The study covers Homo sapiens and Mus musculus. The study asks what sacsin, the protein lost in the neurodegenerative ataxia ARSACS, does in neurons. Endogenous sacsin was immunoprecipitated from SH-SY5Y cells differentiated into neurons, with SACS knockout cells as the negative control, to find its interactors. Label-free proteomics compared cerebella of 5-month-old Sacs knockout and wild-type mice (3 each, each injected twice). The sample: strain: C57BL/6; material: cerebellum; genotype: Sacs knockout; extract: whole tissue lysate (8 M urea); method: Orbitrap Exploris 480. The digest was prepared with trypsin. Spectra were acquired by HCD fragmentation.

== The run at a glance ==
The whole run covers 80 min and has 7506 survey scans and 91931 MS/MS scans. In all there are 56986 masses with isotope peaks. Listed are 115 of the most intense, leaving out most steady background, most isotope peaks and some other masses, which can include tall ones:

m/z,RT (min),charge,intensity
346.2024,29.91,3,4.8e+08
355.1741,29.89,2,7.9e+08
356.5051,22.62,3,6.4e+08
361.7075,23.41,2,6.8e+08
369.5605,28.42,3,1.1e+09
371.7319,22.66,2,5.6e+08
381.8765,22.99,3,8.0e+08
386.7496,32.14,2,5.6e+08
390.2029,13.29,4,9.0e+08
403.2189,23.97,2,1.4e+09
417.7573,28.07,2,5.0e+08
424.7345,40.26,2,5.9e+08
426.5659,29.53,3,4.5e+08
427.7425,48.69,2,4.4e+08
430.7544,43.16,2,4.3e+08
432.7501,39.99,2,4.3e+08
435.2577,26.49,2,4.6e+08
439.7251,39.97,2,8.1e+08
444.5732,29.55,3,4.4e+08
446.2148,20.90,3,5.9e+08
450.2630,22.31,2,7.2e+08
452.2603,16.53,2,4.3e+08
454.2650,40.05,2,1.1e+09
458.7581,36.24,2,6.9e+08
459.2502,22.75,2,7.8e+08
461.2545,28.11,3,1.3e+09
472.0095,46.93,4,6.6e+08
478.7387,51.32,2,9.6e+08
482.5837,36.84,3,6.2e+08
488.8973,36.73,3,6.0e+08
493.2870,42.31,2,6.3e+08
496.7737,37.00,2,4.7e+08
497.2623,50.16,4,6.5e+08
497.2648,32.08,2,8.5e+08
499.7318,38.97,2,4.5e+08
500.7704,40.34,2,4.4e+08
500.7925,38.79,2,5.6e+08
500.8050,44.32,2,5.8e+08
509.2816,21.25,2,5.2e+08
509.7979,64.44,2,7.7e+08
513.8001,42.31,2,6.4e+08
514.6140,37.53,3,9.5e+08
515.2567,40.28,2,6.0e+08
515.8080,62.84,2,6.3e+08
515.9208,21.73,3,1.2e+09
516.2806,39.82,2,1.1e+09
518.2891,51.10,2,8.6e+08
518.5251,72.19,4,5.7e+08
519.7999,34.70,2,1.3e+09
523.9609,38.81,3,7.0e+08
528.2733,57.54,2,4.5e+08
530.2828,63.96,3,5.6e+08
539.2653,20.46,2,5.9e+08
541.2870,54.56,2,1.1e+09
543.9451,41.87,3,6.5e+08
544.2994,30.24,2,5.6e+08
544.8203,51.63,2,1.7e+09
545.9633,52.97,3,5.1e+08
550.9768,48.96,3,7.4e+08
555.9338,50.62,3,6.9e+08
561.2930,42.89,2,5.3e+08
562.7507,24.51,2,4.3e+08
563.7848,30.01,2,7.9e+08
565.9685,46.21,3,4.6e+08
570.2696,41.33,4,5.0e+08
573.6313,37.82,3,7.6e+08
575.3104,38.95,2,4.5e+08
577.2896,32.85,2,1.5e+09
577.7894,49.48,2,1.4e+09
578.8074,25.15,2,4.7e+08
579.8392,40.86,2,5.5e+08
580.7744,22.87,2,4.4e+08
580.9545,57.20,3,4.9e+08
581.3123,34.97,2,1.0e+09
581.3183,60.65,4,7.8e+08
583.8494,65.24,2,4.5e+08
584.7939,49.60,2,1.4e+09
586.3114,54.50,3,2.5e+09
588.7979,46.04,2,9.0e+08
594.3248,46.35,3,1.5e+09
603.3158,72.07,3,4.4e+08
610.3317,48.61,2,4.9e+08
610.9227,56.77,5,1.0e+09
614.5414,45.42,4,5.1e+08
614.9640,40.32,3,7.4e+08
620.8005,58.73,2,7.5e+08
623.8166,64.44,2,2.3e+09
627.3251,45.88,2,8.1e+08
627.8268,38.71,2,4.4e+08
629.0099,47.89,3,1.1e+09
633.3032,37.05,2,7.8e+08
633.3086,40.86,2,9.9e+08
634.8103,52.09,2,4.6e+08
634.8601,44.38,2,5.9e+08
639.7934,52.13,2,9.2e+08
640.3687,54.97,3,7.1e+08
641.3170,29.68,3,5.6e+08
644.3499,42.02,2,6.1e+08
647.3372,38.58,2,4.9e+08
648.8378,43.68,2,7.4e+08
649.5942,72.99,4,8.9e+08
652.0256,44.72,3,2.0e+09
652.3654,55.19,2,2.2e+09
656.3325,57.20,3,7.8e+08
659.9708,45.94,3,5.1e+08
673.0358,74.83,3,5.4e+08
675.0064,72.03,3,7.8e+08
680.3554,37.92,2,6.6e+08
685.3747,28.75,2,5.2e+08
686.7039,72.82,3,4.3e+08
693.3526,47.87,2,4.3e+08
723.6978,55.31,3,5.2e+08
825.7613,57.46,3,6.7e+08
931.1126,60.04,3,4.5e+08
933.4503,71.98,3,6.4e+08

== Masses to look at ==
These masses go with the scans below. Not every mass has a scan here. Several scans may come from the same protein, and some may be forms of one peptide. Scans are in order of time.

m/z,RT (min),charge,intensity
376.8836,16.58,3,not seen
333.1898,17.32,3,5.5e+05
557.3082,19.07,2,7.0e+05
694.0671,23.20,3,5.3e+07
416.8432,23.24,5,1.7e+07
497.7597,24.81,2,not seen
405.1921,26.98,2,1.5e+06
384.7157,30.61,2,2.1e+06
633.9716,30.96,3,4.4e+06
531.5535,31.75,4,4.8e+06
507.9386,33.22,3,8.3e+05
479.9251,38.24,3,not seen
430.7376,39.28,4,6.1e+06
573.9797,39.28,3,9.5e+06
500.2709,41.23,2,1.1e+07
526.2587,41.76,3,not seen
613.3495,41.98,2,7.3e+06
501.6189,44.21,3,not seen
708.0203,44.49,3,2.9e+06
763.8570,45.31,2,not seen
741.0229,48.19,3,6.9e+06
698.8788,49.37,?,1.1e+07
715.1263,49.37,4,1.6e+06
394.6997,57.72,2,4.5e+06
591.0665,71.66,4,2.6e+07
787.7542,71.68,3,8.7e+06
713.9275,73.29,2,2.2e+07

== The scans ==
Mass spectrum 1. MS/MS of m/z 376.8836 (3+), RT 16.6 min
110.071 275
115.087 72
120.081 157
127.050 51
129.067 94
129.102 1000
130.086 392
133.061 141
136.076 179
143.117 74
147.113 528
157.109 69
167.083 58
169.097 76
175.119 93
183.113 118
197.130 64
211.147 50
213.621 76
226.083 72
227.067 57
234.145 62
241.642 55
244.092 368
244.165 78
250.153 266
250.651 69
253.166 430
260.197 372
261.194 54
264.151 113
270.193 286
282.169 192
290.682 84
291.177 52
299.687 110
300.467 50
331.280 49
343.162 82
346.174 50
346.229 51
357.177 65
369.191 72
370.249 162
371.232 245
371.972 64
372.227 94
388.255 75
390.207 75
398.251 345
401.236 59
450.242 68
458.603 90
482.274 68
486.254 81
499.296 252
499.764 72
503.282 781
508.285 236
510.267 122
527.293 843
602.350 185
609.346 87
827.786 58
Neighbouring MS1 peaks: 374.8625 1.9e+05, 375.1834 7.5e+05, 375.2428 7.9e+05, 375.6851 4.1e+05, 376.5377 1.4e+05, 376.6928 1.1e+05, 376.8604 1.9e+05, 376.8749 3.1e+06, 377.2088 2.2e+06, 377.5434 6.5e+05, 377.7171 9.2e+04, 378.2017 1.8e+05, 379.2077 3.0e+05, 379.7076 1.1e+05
Labelled peaks: 129.102 [y1-H2O], 130.086 [y1-NH3], 147.113 [y1], 244.092 [int(DQ)], 253.166 [b2-NH3], 260.197 [y2], 264.151 [b4(2+)], 270.193 [b2], 343.162 [int(VDQ)], 357.177 [int(QEV)], 371.232 [y3-NH3], 388.255 [y3], 398.251 [b3], 486.254 [y4-NH3], 499.296 [a4], 499.764 [y8-NH3(2+)], 503.282 [y4], 508.285 [y8(2+)], 510.267 [b4-NH3], 527.293 [b4], 602.350 [y5]
Peptide matches:
  LRQEVDQLK: almost certain, 99%
From: Liprin-alpha 4 (Ppfia4, B8QI36)

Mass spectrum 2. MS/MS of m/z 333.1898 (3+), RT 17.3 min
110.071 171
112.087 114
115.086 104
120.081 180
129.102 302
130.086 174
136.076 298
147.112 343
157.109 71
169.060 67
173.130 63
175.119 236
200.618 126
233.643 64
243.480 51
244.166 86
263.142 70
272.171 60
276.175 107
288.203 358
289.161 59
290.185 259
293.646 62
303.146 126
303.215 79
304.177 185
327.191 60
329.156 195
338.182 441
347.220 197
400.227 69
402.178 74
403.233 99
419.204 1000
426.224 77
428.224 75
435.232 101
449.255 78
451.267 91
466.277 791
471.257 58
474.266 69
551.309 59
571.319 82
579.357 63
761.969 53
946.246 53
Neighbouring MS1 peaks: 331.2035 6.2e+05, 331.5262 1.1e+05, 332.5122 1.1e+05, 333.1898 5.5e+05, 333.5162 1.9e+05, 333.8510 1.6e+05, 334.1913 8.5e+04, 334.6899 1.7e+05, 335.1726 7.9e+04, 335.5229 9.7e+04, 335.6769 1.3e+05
Labelled peaks: 112.087 [Imm-R-NH3], 120.081 [Imm-F], 129.102 [y1-H2O], 130.086 [y1-NH3], 136.076 [Imm-Y], 147.112 [y1], 233.643 [y3(2+)], 290.185 [y4(2+)], 303.215 [y2], 304.177 [b2], 327.191 [precursor-H2O(3+)], 402.178 [b3-NH3], 419.204 [b3], 426.224 [b6(2+)], 449.255 [y3-NH3], 466.277 [y3], 579.357 [y4]
Peptide matches:
  RFDIYRK: almost certain, 98%
From: Endoplasmic reticulum-Golgi intermediate compartment protein 1 (Ergic1, Q9DC16)

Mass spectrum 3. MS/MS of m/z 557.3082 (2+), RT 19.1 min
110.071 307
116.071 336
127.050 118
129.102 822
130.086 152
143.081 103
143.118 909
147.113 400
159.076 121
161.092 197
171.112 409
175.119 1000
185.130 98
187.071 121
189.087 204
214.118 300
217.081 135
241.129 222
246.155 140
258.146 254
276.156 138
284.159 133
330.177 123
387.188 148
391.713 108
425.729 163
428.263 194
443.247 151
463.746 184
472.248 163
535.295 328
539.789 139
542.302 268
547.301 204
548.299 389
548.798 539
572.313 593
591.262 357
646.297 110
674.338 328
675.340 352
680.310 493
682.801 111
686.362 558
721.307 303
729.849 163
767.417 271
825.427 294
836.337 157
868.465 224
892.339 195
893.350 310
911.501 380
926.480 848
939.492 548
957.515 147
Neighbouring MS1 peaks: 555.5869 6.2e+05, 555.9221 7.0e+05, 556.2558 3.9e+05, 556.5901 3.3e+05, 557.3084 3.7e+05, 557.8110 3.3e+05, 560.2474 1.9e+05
Labelled peaks: 143.118 [a2], 171.112 [b2], 175.119 [y1], 246.155 [y2], 330.177 [y3-NH3], 425.729 [b8-H2O(2+)], 428.263 [b4], 463.746 [y8-NH3(2+)], 472.248 [y8(2+)], 542.302 [b5], 548.299 [precursor-H2O(2+)], 548.798 [precursor-NH3(2+)], 572.313 [y5], 686.362 [y6], 767.417 [b7], 825.427 [y7-NH3], 868.465 [b8], 911.501 [a9], 926.480 [y8-NH3], 939.492 [b9]
Peptide matches:
  AVTRNPQTAR: almost certain, 99%
From: Pyruvate kinase PKM (Pkm, P52480)

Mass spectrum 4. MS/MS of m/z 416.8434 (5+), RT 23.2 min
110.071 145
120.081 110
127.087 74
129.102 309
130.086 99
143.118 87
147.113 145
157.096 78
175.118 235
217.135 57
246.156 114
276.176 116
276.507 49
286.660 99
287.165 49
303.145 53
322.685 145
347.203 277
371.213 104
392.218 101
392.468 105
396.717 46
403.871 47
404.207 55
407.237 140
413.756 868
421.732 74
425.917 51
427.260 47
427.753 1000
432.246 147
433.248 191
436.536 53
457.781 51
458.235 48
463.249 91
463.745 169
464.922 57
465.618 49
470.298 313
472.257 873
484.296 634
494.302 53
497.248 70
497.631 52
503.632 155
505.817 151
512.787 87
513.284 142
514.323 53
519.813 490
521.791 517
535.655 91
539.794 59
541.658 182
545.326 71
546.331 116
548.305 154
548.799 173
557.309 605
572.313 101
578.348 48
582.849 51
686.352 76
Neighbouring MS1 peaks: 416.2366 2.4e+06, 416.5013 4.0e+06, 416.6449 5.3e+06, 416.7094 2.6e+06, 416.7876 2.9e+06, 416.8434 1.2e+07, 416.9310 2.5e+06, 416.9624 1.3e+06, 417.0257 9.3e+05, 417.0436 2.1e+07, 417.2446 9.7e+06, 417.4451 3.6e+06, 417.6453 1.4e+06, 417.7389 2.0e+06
Against scan 3, this peptide measures about 966.58 Da heavier. Shared peaks include scan 3's y1, y2, y5, y6 and y8(2+).
Labelled peaks: 175.118 [y1], 246.156 [y2], 286.660 [y5(2+)], 287.165 [b4(2+)], 303.145 [b2-NH3], 322.685 [b5(2+)], 347.203 [y3], 371.213 [b6(2+)], 421.732 [y7(2+)], 427.753 [b7(2+)], 458.235 [y4-NH3], 463.249 [y8-H2O(2+)], 463.745 [y8-NH3(2+)], 465.618 [b12(3+)], 472.257 [y8(2+)], 484.296 [b8(2+)], 503.632 [b13(3+)], 512.787 [y9-H2O(2+)], 519.813 [b9(2+)], 521.791 [y9(2+)], 548.305 [y10-H2O(2+)], 548.799 [y10-NH3(2+)], 557.309 [y10(2+)], 572.313 [y5], 686.352 [y6]
Peptide matches:
  YRPRAPIIAVTRNPQTAR: almost certain, 99%
From: Pyruvate kinase PKM (Pkm, P52480)

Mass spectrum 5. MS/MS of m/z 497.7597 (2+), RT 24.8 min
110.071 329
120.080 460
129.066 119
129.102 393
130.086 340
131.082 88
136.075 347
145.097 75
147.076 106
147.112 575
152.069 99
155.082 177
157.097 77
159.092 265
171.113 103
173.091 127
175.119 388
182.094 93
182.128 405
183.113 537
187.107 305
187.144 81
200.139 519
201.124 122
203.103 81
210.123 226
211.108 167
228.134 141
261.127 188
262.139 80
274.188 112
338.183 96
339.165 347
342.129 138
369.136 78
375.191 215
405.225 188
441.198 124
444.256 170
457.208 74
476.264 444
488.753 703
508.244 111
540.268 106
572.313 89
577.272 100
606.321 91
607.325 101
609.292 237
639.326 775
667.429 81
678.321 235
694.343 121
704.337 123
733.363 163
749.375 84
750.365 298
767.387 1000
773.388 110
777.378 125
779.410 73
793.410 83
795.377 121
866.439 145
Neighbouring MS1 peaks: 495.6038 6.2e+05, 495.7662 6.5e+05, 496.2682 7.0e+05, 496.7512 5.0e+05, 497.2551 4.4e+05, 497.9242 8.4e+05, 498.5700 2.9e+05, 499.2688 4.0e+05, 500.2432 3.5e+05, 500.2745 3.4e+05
Labelled peaks: 136.075 [Imm-Y], 175.119 [y1], 200.139 [a2], 210.123 [b2-H2O], 211.108 [b2-NH3], 228.134 [b2], 274.188 [y2], 338.183 [b3-H2O], 339.165 [b3-NH3], 405.225 [y3], 476.264 [y4], 488.753 [precursor-H2O(2+)], 639.326 [y5], 750.365 [y6-NH3], 767.387 [y6]
Peptide matches:
  QVQYAMVR: almost certain, 99%
From: Fumarate hydratase, mitochondrial (Fh, P97807)

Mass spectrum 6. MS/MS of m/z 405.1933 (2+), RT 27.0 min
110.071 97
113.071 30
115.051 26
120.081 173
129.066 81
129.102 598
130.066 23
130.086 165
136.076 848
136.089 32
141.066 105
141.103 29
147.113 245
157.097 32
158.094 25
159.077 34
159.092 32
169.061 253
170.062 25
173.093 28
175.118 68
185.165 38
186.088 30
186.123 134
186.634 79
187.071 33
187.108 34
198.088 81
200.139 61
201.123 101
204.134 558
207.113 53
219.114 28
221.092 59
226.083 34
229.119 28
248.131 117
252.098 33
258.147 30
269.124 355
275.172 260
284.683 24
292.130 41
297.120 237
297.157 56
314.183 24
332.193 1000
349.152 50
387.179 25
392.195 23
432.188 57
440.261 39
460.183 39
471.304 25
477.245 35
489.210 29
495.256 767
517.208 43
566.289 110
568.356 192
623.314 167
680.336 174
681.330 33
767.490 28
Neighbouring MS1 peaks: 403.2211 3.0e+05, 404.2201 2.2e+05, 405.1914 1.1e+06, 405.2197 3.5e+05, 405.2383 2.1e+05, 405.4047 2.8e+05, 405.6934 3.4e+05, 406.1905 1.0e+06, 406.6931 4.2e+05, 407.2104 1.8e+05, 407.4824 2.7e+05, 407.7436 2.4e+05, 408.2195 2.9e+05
Labelled peaks: 115.051 [int(GG)], 129.066 [int(GA)], 129.102 [y1-H2O], 130.086 [y1-NH3], 136.076 [Imm-Y], 147.113 [y1], 159.077 [a2], 169.061 [b2-H2O], 170.062 [b2-H2O iso1], 186.088 [int(GGA)], 186.123 [y2-H2O], 187.071 [b2], 187.108 [y2-NH3], 204.134 [y2], 221.092 [int(YG)], 226.083 [b3-H2O], 248.131 [y5(2+)], 258.147 [y3-NH3], 275.172 [y3], 292.130 [int(GAY)], 297.120 [b4-H2O], 314.183 [y4-H2O], 332.193 [y4], 349.152 [int(GGAY)], 460.183 [b5-H2O], 495.256 [y5], 517.208 [b6-H2O], 566.289 [y6], 623.314 [y7], 680.336 [y8]
Peptide matches:
  EGGAYGAGK: almost certain, 99%
From: Synaptogyrin-1 (Syngr1, O55100)

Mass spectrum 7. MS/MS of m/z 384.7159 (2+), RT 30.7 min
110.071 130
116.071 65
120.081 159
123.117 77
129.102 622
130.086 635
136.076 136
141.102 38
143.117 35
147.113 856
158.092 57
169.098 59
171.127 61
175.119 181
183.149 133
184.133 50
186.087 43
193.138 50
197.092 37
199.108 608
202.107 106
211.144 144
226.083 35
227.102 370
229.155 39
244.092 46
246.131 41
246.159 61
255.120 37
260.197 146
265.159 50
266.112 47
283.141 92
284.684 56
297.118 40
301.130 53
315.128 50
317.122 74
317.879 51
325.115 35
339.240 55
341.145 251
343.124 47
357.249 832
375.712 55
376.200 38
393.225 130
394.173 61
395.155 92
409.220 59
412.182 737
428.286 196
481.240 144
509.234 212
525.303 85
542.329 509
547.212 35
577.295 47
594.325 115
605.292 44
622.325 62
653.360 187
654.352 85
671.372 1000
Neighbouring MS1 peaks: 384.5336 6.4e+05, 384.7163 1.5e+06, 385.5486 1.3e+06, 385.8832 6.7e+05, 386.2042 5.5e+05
Labelled peaks: 129.102 [y1-H2O], 130.086 [y1-NH3], 141.102 [int(AP-CO)], 147.113 [y1], 158.092 [int(NA-CO)], 169.098 [int(AP)], 183.149 [int(PL-CO)], 186.087 [int(NA)], 199.108 [a2], 211.144 [int(PL)], 226.083 [int(EN-H2O)], 227.102 [b2], 244.092 [int(EN)], 260.197 [y2], 283.141 [int(NAP)], 297.118 [int(ENA-H2O)], 315.128 [int(ENA)], 339.240 [y3-H2O], 341.145 [b3], 357.249 [y3], 375.712 [precursor-H2O(2+)], 376.200 [precursor-NH3(2+)], 394.173 [b4-H2O], 395.155 [b4-NH3], 412.182 [b4], 428.286 [y4], 481.240 [a5], 509.234 [b5], 525.303 [y5-NH3], 542.329 [y5], 594.325 [a6], 605.292 [b6-NH3], 622.325 [b6], 653.360 [y6-H2O], 654.352 [y6-NH3], 671.372 [y6]
Peptide matches:
  PENAPLK: almost certain, 99%
From: Cofilin-1 (Cfl1, P18760)

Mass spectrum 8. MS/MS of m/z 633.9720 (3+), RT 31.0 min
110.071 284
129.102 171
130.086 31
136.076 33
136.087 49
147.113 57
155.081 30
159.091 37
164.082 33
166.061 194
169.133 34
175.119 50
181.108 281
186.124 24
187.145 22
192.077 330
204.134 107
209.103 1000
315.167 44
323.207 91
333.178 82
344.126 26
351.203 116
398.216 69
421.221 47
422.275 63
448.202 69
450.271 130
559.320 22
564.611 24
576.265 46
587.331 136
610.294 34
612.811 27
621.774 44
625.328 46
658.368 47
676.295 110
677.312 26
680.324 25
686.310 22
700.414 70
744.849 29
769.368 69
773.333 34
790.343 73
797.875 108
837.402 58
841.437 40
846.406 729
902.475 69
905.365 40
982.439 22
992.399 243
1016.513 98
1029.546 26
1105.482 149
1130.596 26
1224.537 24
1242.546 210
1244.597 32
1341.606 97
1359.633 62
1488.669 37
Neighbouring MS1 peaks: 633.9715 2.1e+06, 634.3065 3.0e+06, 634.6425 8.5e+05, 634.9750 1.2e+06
Labelled peaks: 110.071 [Imm-H], 129.102 [y1-H2O], 130.086 [y1-NH3], 147.113 [y1], 155.081 [int(PG)], 181.108 [a2], 186.124 [y2-H2O], 204.134 [y2], 209.103 [b2], 315.167 [y3-H2O], 333.178 [y3], 344.126 [int(PMD)], 351.203 [int(PGPV)], 398.216 [b8(2+)], 448.202 [y4], 450.271 [int(PGPVV)], 587.331 [int(PGPVVH)], 610.294 [y17(3+)], 612.811 [b12(2+)], 621.774 [y11(2+)], 658.368 [b7], 676.295 [y6], 769.368 [y14(2+)], 790.343 [y7], 797.875 [y15(2+)], 837.402 [y16-H2O(2+)], 846.406 [y16(2+)], 905.365 [y8], 992.399 [y9], 1105.482 [y10], 1224.537 [y11-H2O], 1242.546 [y11], 1341.606 [y12]
Peptide matches:
  AHPGPVVHISDNPMDEGK: almost certain, 99%
From: Syntaxin-binding protein 5 (Stxbp5, Q8K400)

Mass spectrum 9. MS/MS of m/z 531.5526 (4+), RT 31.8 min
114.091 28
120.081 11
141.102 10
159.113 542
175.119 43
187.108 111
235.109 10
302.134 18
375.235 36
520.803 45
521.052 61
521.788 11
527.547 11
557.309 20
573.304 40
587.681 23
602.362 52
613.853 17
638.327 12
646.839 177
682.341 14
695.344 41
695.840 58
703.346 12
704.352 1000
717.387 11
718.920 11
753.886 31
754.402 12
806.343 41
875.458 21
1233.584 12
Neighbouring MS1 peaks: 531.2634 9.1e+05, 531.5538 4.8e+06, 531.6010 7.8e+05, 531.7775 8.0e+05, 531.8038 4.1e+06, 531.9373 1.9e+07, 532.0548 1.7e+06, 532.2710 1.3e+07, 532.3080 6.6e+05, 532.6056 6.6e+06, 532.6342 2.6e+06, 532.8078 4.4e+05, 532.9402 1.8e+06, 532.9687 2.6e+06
Labelled peaks: 175.119 [y1], 521.788 [y9(2+)], 557.309 [y10(2+)], 587.681 [y16(3+)], 613.853 [y11(2+)], 718.920 [y13(2+)]
Peptide matches:
  [Carbamyl]-YRPRAPIIAVTRNPQTAR: less likely, 35%
From: Pyruvate kinase PKM (Pkm, P52480), if the peptide is right

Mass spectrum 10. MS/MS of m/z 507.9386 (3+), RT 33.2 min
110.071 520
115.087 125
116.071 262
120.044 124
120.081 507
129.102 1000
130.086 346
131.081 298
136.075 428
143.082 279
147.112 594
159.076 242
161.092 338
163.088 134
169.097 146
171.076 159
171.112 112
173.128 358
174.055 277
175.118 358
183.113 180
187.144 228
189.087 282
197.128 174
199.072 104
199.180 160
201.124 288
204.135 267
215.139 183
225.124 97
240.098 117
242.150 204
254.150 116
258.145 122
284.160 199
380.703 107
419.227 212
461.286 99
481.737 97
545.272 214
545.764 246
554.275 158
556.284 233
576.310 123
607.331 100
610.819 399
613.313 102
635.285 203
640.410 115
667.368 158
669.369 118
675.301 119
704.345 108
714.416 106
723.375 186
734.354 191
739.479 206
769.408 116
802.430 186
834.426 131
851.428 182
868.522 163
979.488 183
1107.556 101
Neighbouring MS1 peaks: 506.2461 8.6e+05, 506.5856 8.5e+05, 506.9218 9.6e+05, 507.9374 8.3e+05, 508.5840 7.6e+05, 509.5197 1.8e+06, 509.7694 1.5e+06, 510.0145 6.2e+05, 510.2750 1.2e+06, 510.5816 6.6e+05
Labelled peaks: 120.081 [Imm-F], 129.102 [y1-H2O], 130.086 [y1-NH3], 147.112 [y1], 161.092 [a2], 171.076 [b2-H2O], 189.087 [b2], 204.135 [y2], 284.160 [b3-H2O], 461.286 [y4], 481.737 [y8-NH3(2+)], 545.272 [y9-H2O(2+)], 545.764 [y9-NH3(2+)], 554.275 [y9(2+)], 576.310 [y5], 610.819 [y10(2+)], 667.368 [y11(2+)], 723.375 [y6], 834.426 [y7-NH3], 851.428 [y7], 979.488 [y8], 1107.556 [y9]
Peptide matches:
  STILQQQFN[Deamidated]RTGK: almost certain, 99%
From: Talin-2 (Tln2, Q71LX4)

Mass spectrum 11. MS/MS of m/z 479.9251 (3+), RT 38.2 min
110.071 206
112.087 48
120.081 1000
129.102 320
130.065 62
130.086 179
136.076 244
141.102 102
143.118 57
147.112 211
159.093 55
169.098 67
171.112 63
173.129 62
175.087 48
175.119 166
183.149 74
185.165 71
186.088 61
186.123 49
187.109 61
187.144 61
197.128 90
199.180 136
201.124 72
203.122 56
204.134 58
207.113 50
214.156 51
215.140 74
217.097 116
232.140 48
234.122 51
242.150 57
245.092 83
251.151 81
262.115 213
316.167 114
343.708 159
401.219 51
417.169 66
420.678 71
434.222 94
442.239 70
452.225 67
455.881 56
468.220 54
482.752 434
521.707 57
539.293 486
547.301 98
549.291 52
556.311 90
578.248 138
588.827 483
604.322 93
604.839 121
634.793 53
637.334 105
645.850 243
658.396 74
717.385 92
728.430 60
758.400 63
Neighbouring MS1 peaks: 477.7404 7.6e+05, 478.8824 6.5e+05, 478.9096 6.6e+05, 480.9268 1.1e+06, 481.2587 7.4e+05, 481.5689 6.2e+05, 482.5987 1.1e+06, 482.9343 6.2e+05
Labelled peaks: 112.087 [Imm-R-NH3], 120.081 [Imm-F], 136.076 [Imm-Y], 143.118 [int(GI-CO)], 171.112 [int(GI)], 175.119 [y1], 186.088 [int(QG)], 232.140 [y2], 234.122 [a2], 245.092 [b2-NH3], 262.115 [b2], 343.708 [y6(2+)], 401.219 [y7(2+)], 482.752 [y8(2+)], 539.293 [y9(2+)], 588.827 [y10(2+)], 637.334 [b5], 645.850 [y11(2+)]
Peptide matches:
  FNVLYDRQGIGR: almost certain, 99%
From: COP9 signalosome complex subunit 6 (Cops6, O88545)

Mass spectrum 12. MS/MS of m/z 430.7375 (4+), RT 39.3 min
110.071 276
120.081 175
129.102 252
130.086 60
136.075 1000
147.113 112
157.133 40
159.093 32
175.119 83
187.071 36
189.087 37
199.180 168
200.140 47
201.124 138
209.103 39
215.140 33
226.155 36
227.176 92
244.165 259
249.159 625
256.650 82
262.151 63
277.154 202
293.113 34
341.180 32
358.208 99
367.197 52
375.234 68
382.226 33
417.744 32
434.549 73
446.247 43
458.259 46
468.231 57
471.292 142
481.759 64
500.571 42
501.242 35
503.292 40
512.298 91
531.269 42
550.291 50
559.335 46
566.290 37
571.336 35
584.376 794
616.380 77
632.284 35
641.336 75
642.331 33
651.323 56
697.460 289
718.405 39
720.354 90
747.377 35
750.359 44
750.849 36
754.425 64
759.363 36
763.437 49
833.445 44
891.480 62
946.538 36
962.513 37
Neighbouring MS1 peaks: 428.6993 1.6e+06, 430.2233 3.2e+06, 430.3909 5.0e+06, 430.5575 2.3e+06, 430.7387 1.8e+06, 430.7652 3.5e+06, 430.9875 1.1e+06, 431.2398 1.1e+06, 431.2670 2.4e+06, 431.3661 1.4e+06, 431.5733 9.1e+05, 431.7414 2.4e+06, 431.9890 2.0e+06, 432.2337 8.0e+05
Labelled peaks: 120.081 [Imm-F], 129.102 [y1-H2O], 130.086 [y1-NH3], 147.113 [y1], 382.226 [y6(2+)], 417.744 [y7(2+)], 458.259 [b4], 503.292 [y4], 566.290 [y10-H2O(2+)], 571.336 [b5], 616.380 [y5], 763.437 [y6]
Peptide matches:
  KISEIEDAAFLAREK: highly likely, 90%
From: Erlin-2 (Erlin2, Q8BFZ9)

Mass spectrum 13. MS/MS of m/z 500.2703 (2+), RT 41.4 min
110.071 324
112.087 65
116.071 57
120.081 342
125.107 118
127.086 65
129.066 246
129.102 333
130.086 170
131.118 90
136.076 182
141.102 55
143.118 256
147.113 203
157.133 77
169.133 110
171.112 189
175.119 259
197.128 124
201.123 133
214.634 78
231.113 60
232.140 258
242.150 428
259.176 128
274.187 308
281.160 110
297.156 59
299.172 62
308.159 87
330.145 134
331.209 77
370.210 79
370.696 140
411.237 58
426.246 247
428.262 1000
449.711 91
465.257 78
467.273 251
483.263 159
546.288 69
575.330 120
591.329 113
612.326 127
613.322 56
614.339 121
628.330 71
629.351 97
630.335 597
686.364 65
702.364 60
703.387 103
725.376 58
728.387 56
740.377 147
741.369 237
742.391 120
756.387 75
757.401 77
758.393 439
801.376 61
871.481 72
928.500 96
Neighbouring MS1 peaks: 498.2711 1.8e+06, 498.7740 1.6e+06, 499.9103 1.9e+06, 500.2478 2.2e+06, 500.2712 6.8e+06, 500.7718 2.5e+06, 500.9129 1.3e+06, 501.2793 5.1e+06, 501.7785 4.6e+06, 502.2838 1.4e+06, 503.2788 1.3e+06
Labelled peaks: 112.087 [Imm-R-NH3], 120.081 [Imm-F], 242.150 [b2], 281.160 [b3-H2O], 299.172 [b3], 370.210 [b4], 426.246 [y4], 630.335 [y6], 741.369 [y8-NH3], 758.393 [y8], 871.481 [y9]
Peptide matches:
  QIGAGFRPPG: almost certain, 98%
From: RNA-binding protein FXR2 (Fxr2, Q9WVR4)

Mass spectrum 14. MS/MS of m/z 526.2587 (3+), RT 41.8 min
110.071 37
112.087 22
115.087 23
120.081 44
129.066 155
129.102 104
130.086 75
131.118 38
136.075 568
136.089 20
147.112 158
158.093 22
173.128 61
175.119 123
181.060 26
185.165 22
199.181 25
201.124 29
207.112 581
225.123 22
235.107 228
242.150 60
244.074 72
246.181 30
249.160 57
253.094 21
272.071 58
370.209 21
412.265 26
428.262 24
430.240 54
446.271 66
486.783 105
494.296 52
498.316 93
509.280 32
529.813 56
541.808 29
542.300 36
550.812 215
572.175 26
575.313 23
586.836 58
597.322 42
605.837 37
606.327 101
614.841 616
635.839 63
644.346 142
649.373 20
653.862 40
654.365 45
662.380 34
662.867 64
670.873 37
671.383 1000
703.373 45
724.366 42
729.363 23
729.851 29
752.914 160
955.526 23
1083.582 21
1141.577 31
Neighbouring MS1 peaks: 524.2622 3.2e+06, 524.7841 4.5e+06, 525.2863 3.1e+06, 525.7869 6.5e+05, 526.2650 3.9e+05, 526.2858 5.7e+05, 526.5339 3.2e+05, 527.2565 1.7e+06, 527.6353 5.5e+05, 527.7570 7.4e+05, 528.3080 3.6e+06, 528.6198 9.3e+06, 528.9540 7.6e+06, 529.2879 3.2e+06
Labelled peaks: 112.087 [Imm-R-NH3], 129.102 [y1-H2O], 130.086 [y1-NH3], 147.112 [y1], 246.181 [y2], 272.071 [b2-H2O], 494.296 [y8(2+)], 529.813 [y9(2+)], 572.175 [b5-H2O], 586.836 [y10(2+)], 635.839 [y11-NH3(2+)], 644.346 [y11(2+)], 724.366 [y12(2+)]
Peptide matches:
  EC[Carbamidomethyl]DNALRELETVK: highly likely, 90%
From: Talin-2 (Tln2, Q71LX4)

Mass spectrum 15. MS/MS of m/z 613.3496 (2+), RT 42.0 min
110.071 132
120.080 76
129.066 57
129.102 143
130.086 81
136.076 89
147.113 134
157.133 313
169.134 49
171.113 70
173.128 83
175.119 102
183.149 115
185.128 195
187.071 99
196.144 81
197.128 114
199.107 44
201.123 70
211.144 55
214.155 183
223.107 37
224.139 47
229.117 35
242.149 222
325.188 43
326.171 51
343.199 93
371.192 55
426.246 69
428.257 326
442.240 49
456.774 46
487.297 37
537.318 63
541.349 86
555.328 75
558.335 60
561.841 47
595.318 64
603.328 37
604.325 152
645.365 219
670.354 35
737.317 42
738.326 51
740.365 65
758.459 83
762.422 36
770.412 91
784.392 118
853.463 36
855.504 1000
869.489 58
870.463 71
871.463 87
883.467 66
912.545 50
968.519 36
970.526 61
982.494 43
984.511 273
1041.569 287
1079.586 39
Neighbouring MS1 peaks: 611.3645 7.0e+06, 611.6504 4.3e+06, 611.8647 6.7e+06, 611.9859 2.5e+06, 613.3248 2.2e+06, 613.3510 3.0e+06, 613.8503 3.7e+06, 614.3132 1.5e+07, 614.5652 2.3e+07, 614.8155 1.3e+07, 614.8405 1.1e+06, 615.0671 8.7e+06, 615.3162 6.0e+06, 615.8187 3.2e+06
Labelled peaks: 157.133 [a2], 171.113 [int(LG)], 173.128 [int(LS-CO)], 175.119 [y1], 183.149 [int(PL-CO)], 185.128 [b2], 187.071 [int(GE)], 201.123 [int(LS)], 211.144 [int(PL)], 214.155 [a3], 224.139 [b3-H2O], 242.149 [b3], 343.199 [a4], 371.192 [b4], 428.257 [y8(2+)], 487.297 [y4], 558.335 [y5], 645.365 [y6], 855.504 [y8], 1041.569 [y10]
Peptide matches:
  ALGEPLSAAQLR: highly likely, 90%

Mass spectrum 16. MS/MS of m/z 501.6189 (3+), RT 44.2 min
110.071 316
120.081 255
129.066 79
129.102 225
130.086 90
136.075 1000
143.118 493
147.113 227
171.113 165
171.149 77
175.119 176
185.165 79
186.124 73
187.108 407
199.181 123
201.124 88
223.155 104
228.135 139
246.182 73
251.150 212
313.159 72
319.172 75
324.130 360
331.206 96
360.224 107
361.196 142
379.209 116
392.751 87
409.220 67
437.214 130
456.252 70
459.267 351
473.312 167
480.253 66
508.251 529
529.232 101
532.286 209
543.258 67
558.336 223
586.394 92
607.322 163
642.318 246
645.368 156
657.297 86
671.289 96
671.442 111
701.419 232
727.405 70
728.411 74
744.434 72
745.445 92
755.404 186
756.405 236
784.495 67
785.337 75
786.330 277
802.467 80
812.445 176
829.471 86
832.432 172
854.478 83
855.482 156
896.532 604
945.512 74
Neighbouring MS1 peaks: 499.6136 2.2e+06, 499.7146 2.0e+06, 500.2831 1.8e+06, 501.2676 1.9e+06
Labelled peaks: 110.071 [Imm-H], 143.118 [a2], 171.113 [b2], 175.119 [y1], 324.130 [int(ADH)], 331.206 [y3], 437.214 [int(ADHI)], 459.267 [y4], 558.336 [y5], 607.322 [b6], 832.432 [b8], 896.532 [y8], 945.512 [b9]
Peptide matches:
  AVADHIPQLVQGVR: almost certain, 99%
From: Talin-2 (Tln2, Q71LX4)
Likely co-fragmented peptide: HLQEYQDLLNVK/3 at m/z 500.60, with 147.113 [y1], 246.182 [y2], 251.150 [b2], 360.224 [y3], 379.209 [b3], 473.312 [y4], 508.251 [b4], 586.394 [y5], 701.419 [y6], 829.471 [y7]

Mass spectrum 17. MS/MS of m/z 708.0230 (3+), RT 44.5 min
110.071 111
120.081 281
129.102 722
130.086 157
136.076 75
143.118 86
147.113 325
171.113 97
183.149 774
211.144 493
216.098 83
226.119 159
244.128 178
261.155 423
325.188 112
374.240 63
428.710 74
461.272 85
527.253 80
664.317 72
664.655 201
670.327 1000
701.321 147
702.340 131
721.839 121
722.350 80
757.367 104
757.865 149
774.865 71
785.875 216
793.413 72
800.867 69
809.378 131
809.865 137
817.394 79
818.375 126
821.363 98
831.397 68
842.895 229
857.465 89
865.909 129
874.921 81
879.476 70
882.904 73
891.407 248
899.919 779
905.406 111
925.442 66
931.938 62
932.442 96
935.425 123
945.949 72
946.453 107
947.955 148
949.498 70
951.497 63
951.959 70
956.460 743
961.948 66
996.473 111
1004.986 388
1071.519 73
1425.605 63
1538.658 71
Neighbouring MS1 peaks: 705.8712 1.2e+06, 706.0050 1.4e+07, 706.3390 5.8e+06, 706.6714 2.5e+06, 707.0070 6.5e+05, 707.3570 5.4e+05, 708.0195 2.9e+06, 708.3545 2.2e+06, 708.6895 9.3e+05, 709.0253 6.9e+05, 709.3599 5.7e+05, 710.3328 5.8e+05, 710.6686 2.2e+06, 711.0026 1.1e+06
Labelled peaks: 120.081 [Imm-F], 129.102 [y1-H2O], 130.086 [y1-NH3], 147.113 [y1], 183.149 [a2], 211.144 [b2], 244.128 [y2-NH3], 261.155 [y2], 325.188 [int(PLN)], 374.240 [y3], 461.272 [y4], 670.327 [y18(3+)], 702.340 [precursor-NH3(3+)], 721.839 [y12(2+)], 757.367 [y13(2+)], 757.865 [b14(2+)], 785.875 [y14(2+)], 793.413 [y7], 831.397 [b15(2+)], 842.895 [y15(2+)], 865.909 [b16-H2O(2+)], 874.921 [b16(2+)], 891.407 [y16-NH3(2+)], 899.919 [y16(2+)], 947.955 [y17-NH3(2+)], 956.460 [y17(2+)], 996.473 [y18-NH3(2+)], 1004.986 [y18(2+)]
Peptide matches:
  IPLNNGAGC[Carbamidomethyl]RFEGQFSINK: almost certain, 99%
From: Endoplasmic reticulum-Golgi intermediate compartment protein 1 (Ergic1, Q9DC16)

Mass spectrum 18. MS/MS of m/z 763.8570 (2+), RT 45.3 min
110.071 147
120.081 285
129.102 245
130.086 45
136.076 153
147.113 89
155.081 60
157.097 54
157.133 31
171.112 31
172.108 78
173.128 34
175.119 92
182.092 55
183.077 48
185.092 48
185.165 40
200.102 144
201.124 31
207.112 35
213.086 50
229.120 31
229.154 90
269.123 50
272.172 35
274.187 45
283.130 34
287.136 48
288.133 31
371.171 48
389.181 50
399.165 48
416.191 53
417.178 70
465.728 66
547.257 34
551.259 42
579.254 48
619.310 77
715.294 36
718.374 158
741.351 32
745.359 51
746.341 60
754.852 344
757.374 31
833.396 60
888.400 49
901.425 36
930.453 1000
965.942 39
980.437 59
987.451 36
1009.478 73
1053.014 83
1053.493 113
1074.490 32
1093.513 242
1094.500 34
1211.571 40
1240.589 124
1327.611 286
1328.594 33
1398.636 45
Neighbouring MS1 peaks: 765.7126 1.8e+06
Labelled peaks: 120.081 [Imm-F], 136.076 [Imm-Y], 172.108 [a2], 175.119 [y1], 182.092 [b2-H2O], 183.077 [b2-NH3], 185.092 [int(PD-CO)], 200.102 [b2], 213.086 [int(PD)], 269.123 [b3-H2O], 274.187 [y2], 287.136 [b3], 416.191 [b4-H2O], 417.178 [b4-NH3], 465.728 [y8(2+)], 547.257 [y9(2+)], 579.254 [b5-H2O], 619.310 [y5], 718.374 [y6], 754.852 [precursor-H2O(2+)], 833.396 [y7], 930.453 [y8], 1093.513 [y9], 1240.589 [y10], 1327.611 [y11], 1398.636 [y12]
Peptide matches:
  QASFYPDVSEEVR: almost certain, 99%
From: Talin-2 (Tln2, Q71LX4)

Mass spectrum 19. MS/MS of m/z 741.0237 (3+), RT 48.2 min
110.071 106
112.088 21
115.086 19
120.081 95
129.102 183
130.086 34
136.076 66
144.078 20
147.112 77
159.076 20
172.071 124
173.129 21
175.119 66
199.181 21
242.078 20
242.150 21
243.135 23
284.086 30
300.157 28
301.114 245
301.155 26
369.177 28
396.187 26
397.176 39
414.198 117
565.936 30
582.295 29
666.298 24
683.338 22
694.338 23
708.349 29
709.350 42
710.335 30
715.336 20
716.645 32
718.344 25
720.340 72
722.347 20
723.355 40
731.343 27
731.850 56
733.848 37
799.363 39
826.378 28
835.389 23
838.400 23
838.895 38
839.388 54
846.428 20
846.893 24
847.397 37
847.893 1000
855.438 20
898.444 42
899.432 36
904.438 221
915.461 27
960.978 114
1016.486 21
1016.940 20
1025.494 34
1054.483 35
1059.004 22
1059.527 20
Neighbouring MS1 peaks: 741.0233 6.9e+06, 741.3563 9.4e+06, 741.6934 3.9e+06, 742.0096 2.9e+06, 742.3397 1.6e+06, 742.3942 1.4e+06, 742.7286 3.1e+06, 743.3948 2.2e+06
Labelled peaks: 112.088 [Imm-R-NH3], 120.081 [Imm-F], 144.078 [a2], 172.071 [b2], 175.119 [y1], 243.135 [int(EI)], 284.086 [b3-NH3], 300.157 [int(GEI)], 301.114 [b3], 396.187 [b4-H2O], 397.176 [b4-NH3], 414.198 [b4], 582.295 [y9(2+)], 733.848 [y12(2+)], 799.363 [y13(2+)], 838.895 [y14-H2O(2+)], 839.388 [y14-NH3(2+)], 847.893 [y14(2+)], 898.444 [y7-NH3], 904.438 [y15(2+)], 915.461 [y7], 960.978 [y16(2+)], 1016.486 [y17-H2O(2+)], 1025.494 [y17(2+)]
Peptide matches:
  NGEIIPMSSEFTPETERQR: almost certain, 99%
From: Protein phosphatase 1H (Ppm1h, Q3UYC0)

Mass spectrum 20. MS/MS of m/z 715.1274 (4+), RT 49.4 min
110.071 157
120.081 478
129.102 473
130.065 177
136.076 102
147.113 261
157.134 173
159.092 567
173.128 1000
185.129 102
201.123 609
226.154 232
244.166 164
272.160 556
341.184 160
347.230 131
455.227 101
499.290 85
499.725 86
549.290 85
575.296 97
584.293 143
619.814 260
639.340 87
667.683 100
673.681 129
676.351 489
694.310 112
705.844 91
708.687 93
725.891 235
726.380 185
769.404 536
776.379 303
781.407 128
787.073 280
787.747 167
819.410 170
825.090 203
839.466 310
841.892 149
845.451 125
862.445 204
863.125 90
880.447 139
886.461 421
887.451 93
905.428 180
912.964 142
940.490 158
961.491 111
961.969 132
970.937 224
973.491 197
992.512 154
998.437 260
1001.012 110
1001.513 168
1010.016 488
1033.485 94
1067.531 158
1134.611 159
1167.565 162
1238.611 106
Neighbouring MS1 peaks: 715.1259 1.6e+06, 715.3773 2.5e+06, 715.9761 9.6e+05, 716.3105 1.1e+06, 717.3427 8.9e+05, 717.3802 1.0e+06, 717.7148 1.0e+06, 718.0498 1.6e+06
Labelled peaks: 110.071 [Imm-H], 129.102 [y1-H2O], 147.113 [y1], 157.134 [int(LA-CO)], 159.092 [Imm-W], 173.128 [a2], 185.129 [int(LA)], 201.123 [b2], 226.154 [int(PK)], 244.166 [a3], 272.160 [b3], 341.184 [int(PKD)], 347.230 [y3], 455.227 [int(NPKD)], 499.290 [b5], 549.290 [y5], 575.296 [y16(3+)], 584.293 [y11(2+)], 619.814 [y12(2+)], 673.681 [y19(3+)], 676.351 [y13(2+)], 725.891 [y14(2+)], 769.404 [y15(2+)], 787.073 [y22(3+)], 825.090 [y23(3+)], 839.466 [b8], 862.445 [y16(2+)], 886.461 [y8], 912.964 [y17(2+)], 961.491 [y18(2+)], 973.491 [y9], 1001.012 [y19-H2O(2+)], 1001.513 [y19-NH3(2+)], 1010.016 [y19(2+)], 1067.531 [y20(2+)], 1134.611 [b11], 1167.565 [y11], 1238.611 [y12]
Peptide matches:
  SLAINPKDPPTWSVLAGHSHTVSDSIK: almost certain, 99%
From: Talin-2 (Tln2, Q71LX4)
Likely co-fragmented peptide: VRPEEEEELQEPLMEMR/3 at m/z 715.34, with 776.379 [y6], 905.428 [y7], 998.437 [b8], 1033.485 [y8]

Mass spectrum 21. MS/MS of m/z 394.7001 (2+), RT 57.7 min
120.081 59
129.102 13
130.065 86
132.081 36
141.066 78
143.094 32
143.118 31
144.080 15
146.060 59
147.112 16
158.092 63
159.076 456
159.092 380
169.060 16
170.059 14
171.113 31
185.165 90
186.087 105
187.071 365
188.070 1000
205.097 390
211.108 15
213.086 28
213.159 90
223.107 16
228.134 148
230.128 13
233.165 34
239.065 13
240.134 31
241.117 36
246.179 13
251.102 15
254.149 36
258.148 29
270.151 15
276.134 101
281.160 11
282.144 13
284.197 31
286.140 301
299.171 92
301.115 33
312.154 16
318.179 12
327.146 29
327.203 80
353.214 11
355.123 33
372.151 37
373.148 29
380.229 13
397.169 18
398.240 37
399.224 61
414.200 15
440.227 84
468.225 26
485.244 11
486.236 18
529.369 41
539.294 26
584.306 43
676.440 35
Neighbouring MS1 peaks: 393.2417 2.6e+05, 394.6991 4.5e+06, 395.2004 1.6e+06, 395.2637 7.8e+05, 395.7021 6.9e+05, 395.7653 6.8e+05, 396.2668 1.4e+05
Labelled peaks: 143.118 [int(AV-CO)], 158.092 [int(NA-CO)], 159.076 [a2], 159.092 [Imm-W], 169.060 [b2-H2O], 171.113 [int(AV)], 185.165 [int(VL-CO)], 186.087 [int(NA)], 187.071 [b2], 205.097 [y1], 213.159 [int(VL)], 228.134 [int(LN)], 258.148 [a3], 276.134 [y2], 284.197 [int(AVL)], 286.140 [b3], 299.171 [int(LNA)], 327.203 [int(VLN)], 373.148 [y3-NH3], 398.240 [int(AVLN)], 399.224 [b4], 486.236 [y4-NH3], 584.306 [b6]
Peptide matches:
  DAVLNAW: highly likely, 95%
From: Pyruvate kinase PKM (Pkm, P52480)

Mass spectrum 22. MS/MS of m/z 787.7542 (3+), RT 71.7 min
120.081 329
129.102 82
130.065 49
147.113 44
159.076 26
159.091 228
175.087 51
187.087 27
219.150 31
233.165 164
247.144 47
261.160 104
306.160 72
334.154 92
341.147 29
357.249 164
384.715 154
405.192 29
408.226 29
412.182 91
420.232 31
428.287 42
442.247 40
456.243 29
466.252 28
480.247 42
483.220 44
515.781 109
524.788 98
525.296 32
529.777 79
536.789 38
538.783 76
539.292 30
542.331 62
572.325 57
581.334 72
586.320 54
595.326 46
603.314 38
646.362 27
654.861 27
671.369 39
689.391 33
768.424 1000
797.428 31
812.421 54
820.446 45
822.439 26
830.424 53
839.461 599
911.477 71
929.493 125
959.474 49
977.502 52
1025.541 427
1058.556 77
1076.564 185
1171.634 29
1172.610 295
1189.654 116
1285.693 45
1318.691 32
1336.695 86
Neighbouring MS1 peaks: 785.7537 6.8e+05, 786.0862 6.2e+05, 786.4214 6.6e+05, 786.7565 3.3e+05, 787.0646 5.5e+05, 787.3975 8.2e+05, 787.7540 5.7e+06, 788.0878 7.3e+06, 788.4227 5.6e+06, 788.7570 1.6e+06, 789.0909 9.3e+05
Compared with scan 7, the neutral mass is about 1592.82 Da heavier. Recurring here: that scan's y1, y3, y4, y5 and y6.
Labelled peaks: 120.081 [Imm-F], 129.102 [y1-H2O], 147.113 [y1], 159.091 [Imm-W], 219.150 [int(VF-CO)], 233.165 [int(FI-CO)], 247.144 [int(VF)], 261.160 [int(FI)], 306.160 [int(FW-CO)], 334.154 [int(FW)], 341.147 [int(PEN)], 357.249 [y3], 384.715 [y7(2+)], 405.192 [int(FWA)], 408.226 [int(FIF)], 412.182 [int(APEN)], 420.232 [y8(2+)], 428.287 [y4], 456.243 [b4-NH3], 525.296 [y5-NH3], 529.777 [b9-H2O(2+)], 538.783 [b9(2+)], 542.331 [y5], 586.320 [b10-H2O(2+)], 595.326 [b10(2+)], 671.369 [y6], 768.424 [y7], 797.428 [b13(2+)], 812.421 [b7-H2O], 822.439 [y8-NH3], 830.424 [b7], 839.461 [y8], 911.477 [b8-H2O], 929.493 [b8], 1025.541 [y9], 1058.556 [b9-H2O], 1076.564 [b9], 1171.634 [b10-H2O], 1172.610 [y10], 1189.654 [b10], 1285.693 [y11], 1318.691 [b11-H2O]
Peptide matches:
  ESKKEDLVFIFWAPENAPLK: almost certain, 99%
From: Cofilin-1 (Cfl1, P18760)

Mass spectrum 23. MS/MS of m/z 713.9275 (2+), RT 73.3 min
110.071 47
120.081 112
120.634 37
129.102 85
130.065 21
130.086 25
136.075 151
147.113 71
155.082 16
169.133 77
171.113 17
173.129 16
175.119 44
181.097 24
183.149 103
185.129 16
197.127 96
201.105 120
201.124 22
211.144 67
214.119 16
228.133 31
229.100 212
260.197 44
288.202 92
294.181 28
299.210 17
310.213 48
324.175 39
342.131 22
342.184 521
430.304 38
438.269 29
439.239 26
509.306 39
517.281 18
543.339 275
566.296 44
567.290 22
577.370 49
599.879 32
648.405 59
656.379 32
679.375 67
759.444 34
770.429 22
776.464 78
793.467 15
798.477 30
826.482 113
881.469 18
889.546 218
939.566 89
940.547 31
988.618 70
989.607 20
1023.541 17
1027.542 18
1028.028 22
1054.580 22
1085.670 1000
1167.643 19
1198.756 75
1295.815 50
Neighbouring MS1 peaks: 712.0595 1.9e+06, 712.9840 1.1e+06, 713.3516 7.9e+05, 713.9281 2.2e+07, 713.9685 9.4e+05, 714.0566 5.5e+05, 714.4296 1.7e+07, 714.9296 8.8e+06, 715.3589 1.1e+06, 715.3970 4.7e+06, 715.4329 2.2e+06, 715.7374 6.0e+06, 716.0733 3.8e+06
Labelled peaks: 120.081 [Imm-F], 129.102 [y1-H2O], 130.086 [y1-NH3], 147.113 [y1], 169.133 [int(PV-CO)], 171.113 [int(GI)], 183.149 [int(PI-CO)], 197.127 [int(PV)], 201.105 [a2], 211.144 [int(PI)], 229.100 [b2], 260.197 [y2], 310.213 [int(IPV)], 324.175 [b3-H2O], 342.184 [b3], 430.304 [y4], 438.269 [int(PVIQ)], 439.239 [b4], 509.306 [int(PVIQA)], 543.339 [y10(2+)], 577.370 [y5], 599.879 [y11(2+)], 648.405 [y6], 656.379 [int(PVIQAF)], 759.444 [y7-NH3], 776.464 [y7], 889.546 [y8], 988.618 [y9], 1054.580 [b10], 1085.670 [y10], 1198.756 [y11], 1295.815 [y12]
Peptide matches:
  MPIPVIQAFGILK: almost certain, 99%
From: Fumarate hydratase, mitochondrial (Fh, P97807)

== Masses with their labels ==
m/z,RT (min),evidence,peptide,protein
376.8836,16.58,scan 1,LRQEVDQLK,Ppfia4
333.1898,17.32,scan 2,RFDIYRK,Ergic1
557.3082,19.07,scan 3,AVTRNPQTAR,Pkm
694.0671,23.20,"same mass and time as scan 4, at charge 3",YRPRAPIIAVTRNPQTAR,Pkm
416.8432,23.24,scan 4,YRPRAPIIAVTRNPQTAR,Pkm
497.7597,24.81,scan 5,QVQYAMVR,Fh
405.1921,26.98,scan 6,EGGAYGAGK,Syngr1
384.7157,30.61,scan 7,PENAPLK,Cfl1
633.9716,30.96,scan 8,AHPGPVVHISDNPMDEGK,Stxbp5
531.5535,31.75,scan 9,[Carbamyl]-YRPRAPIIAVTRNPQTAR (only a guess),"Pkm, if the peptide is right"
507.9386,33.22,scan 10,STILQQQFN[Deamidated]RTGK,Tln2
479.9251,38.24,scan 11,FNVLYDRQGIGR,Cops6
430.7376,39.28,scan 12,KISEIEDAAFLAREK,Erlin2
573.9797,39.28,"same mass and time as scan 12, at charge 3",KISEIEDAAFLAREK,Erlin2
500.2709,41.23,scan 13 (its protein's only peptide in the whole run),QIGAGFRPPG,Fxr2 (rests on one peptide)
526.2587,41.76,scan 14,EC[Carbamidomethyl]DNALRELETVK,Tln2
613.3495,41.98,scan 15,ALGEPLSAAQLR,-
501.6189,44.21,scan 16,AVADHIPQLVQGVR,Tln2
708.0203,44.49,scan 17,IPLNNGAGC[Carbamidomethyl]RFEGQFSINK,Ergic1
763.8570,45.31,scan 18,QASFYPDVSEEVR,Tln2
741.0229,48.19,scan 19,NGEIIPMSSEFTPETERQR,Ppm1h
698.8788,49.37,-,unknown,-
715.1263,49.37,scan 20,SLAINPKDPPTWSVLAGHSHTVSDSIK,Tln2
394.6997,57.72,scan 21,DAVLNAW,Pkm
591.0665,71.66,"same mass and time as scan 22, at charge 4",ESKKEDLVFIFWAPENAPLK,Cfl1
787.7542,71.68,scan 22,ESKKEDLVFIFWAPENAPLK,Cfl1
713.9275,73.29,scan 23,MPIPVIQAFGILK,Fh

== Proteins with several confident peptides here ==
- Scans 2 and 17: 2 peptides of Endoplasmic reticulum-Golgi intermediate compartment protein 1 (Ergic1, Q9DC16). These scans cover residues 7-13 and 107-125 of its 290 residues.
- Scans 3, 4 and 21: 3 peptides of Pyruvate kinase PKM (Pkm, P52480). These scans cover residues 444-461 and 476-482 of its 531 residues. Scan 9 may belong here too.
- Scans 5 and 23: 2 peptides of Fumarate hydratase, mitochondrial (Fh, P97807). These scans cover residues 85-97 and 251-258 of its 507 residues.
- Scans 7 and 22: 2 peptides of Cofilin-1 (Cfl1, P18760). These scans cover residues 93-112 of its 166 residues.
- Scans 10, 14, 16, 18 and 20: 5 peptides of Talin-2 (Tln2, Q71LX4). These scans cover residues 433-445, 961-974, 1365-1377, 1622-1648 and 2133-2145 of its 2375 residues.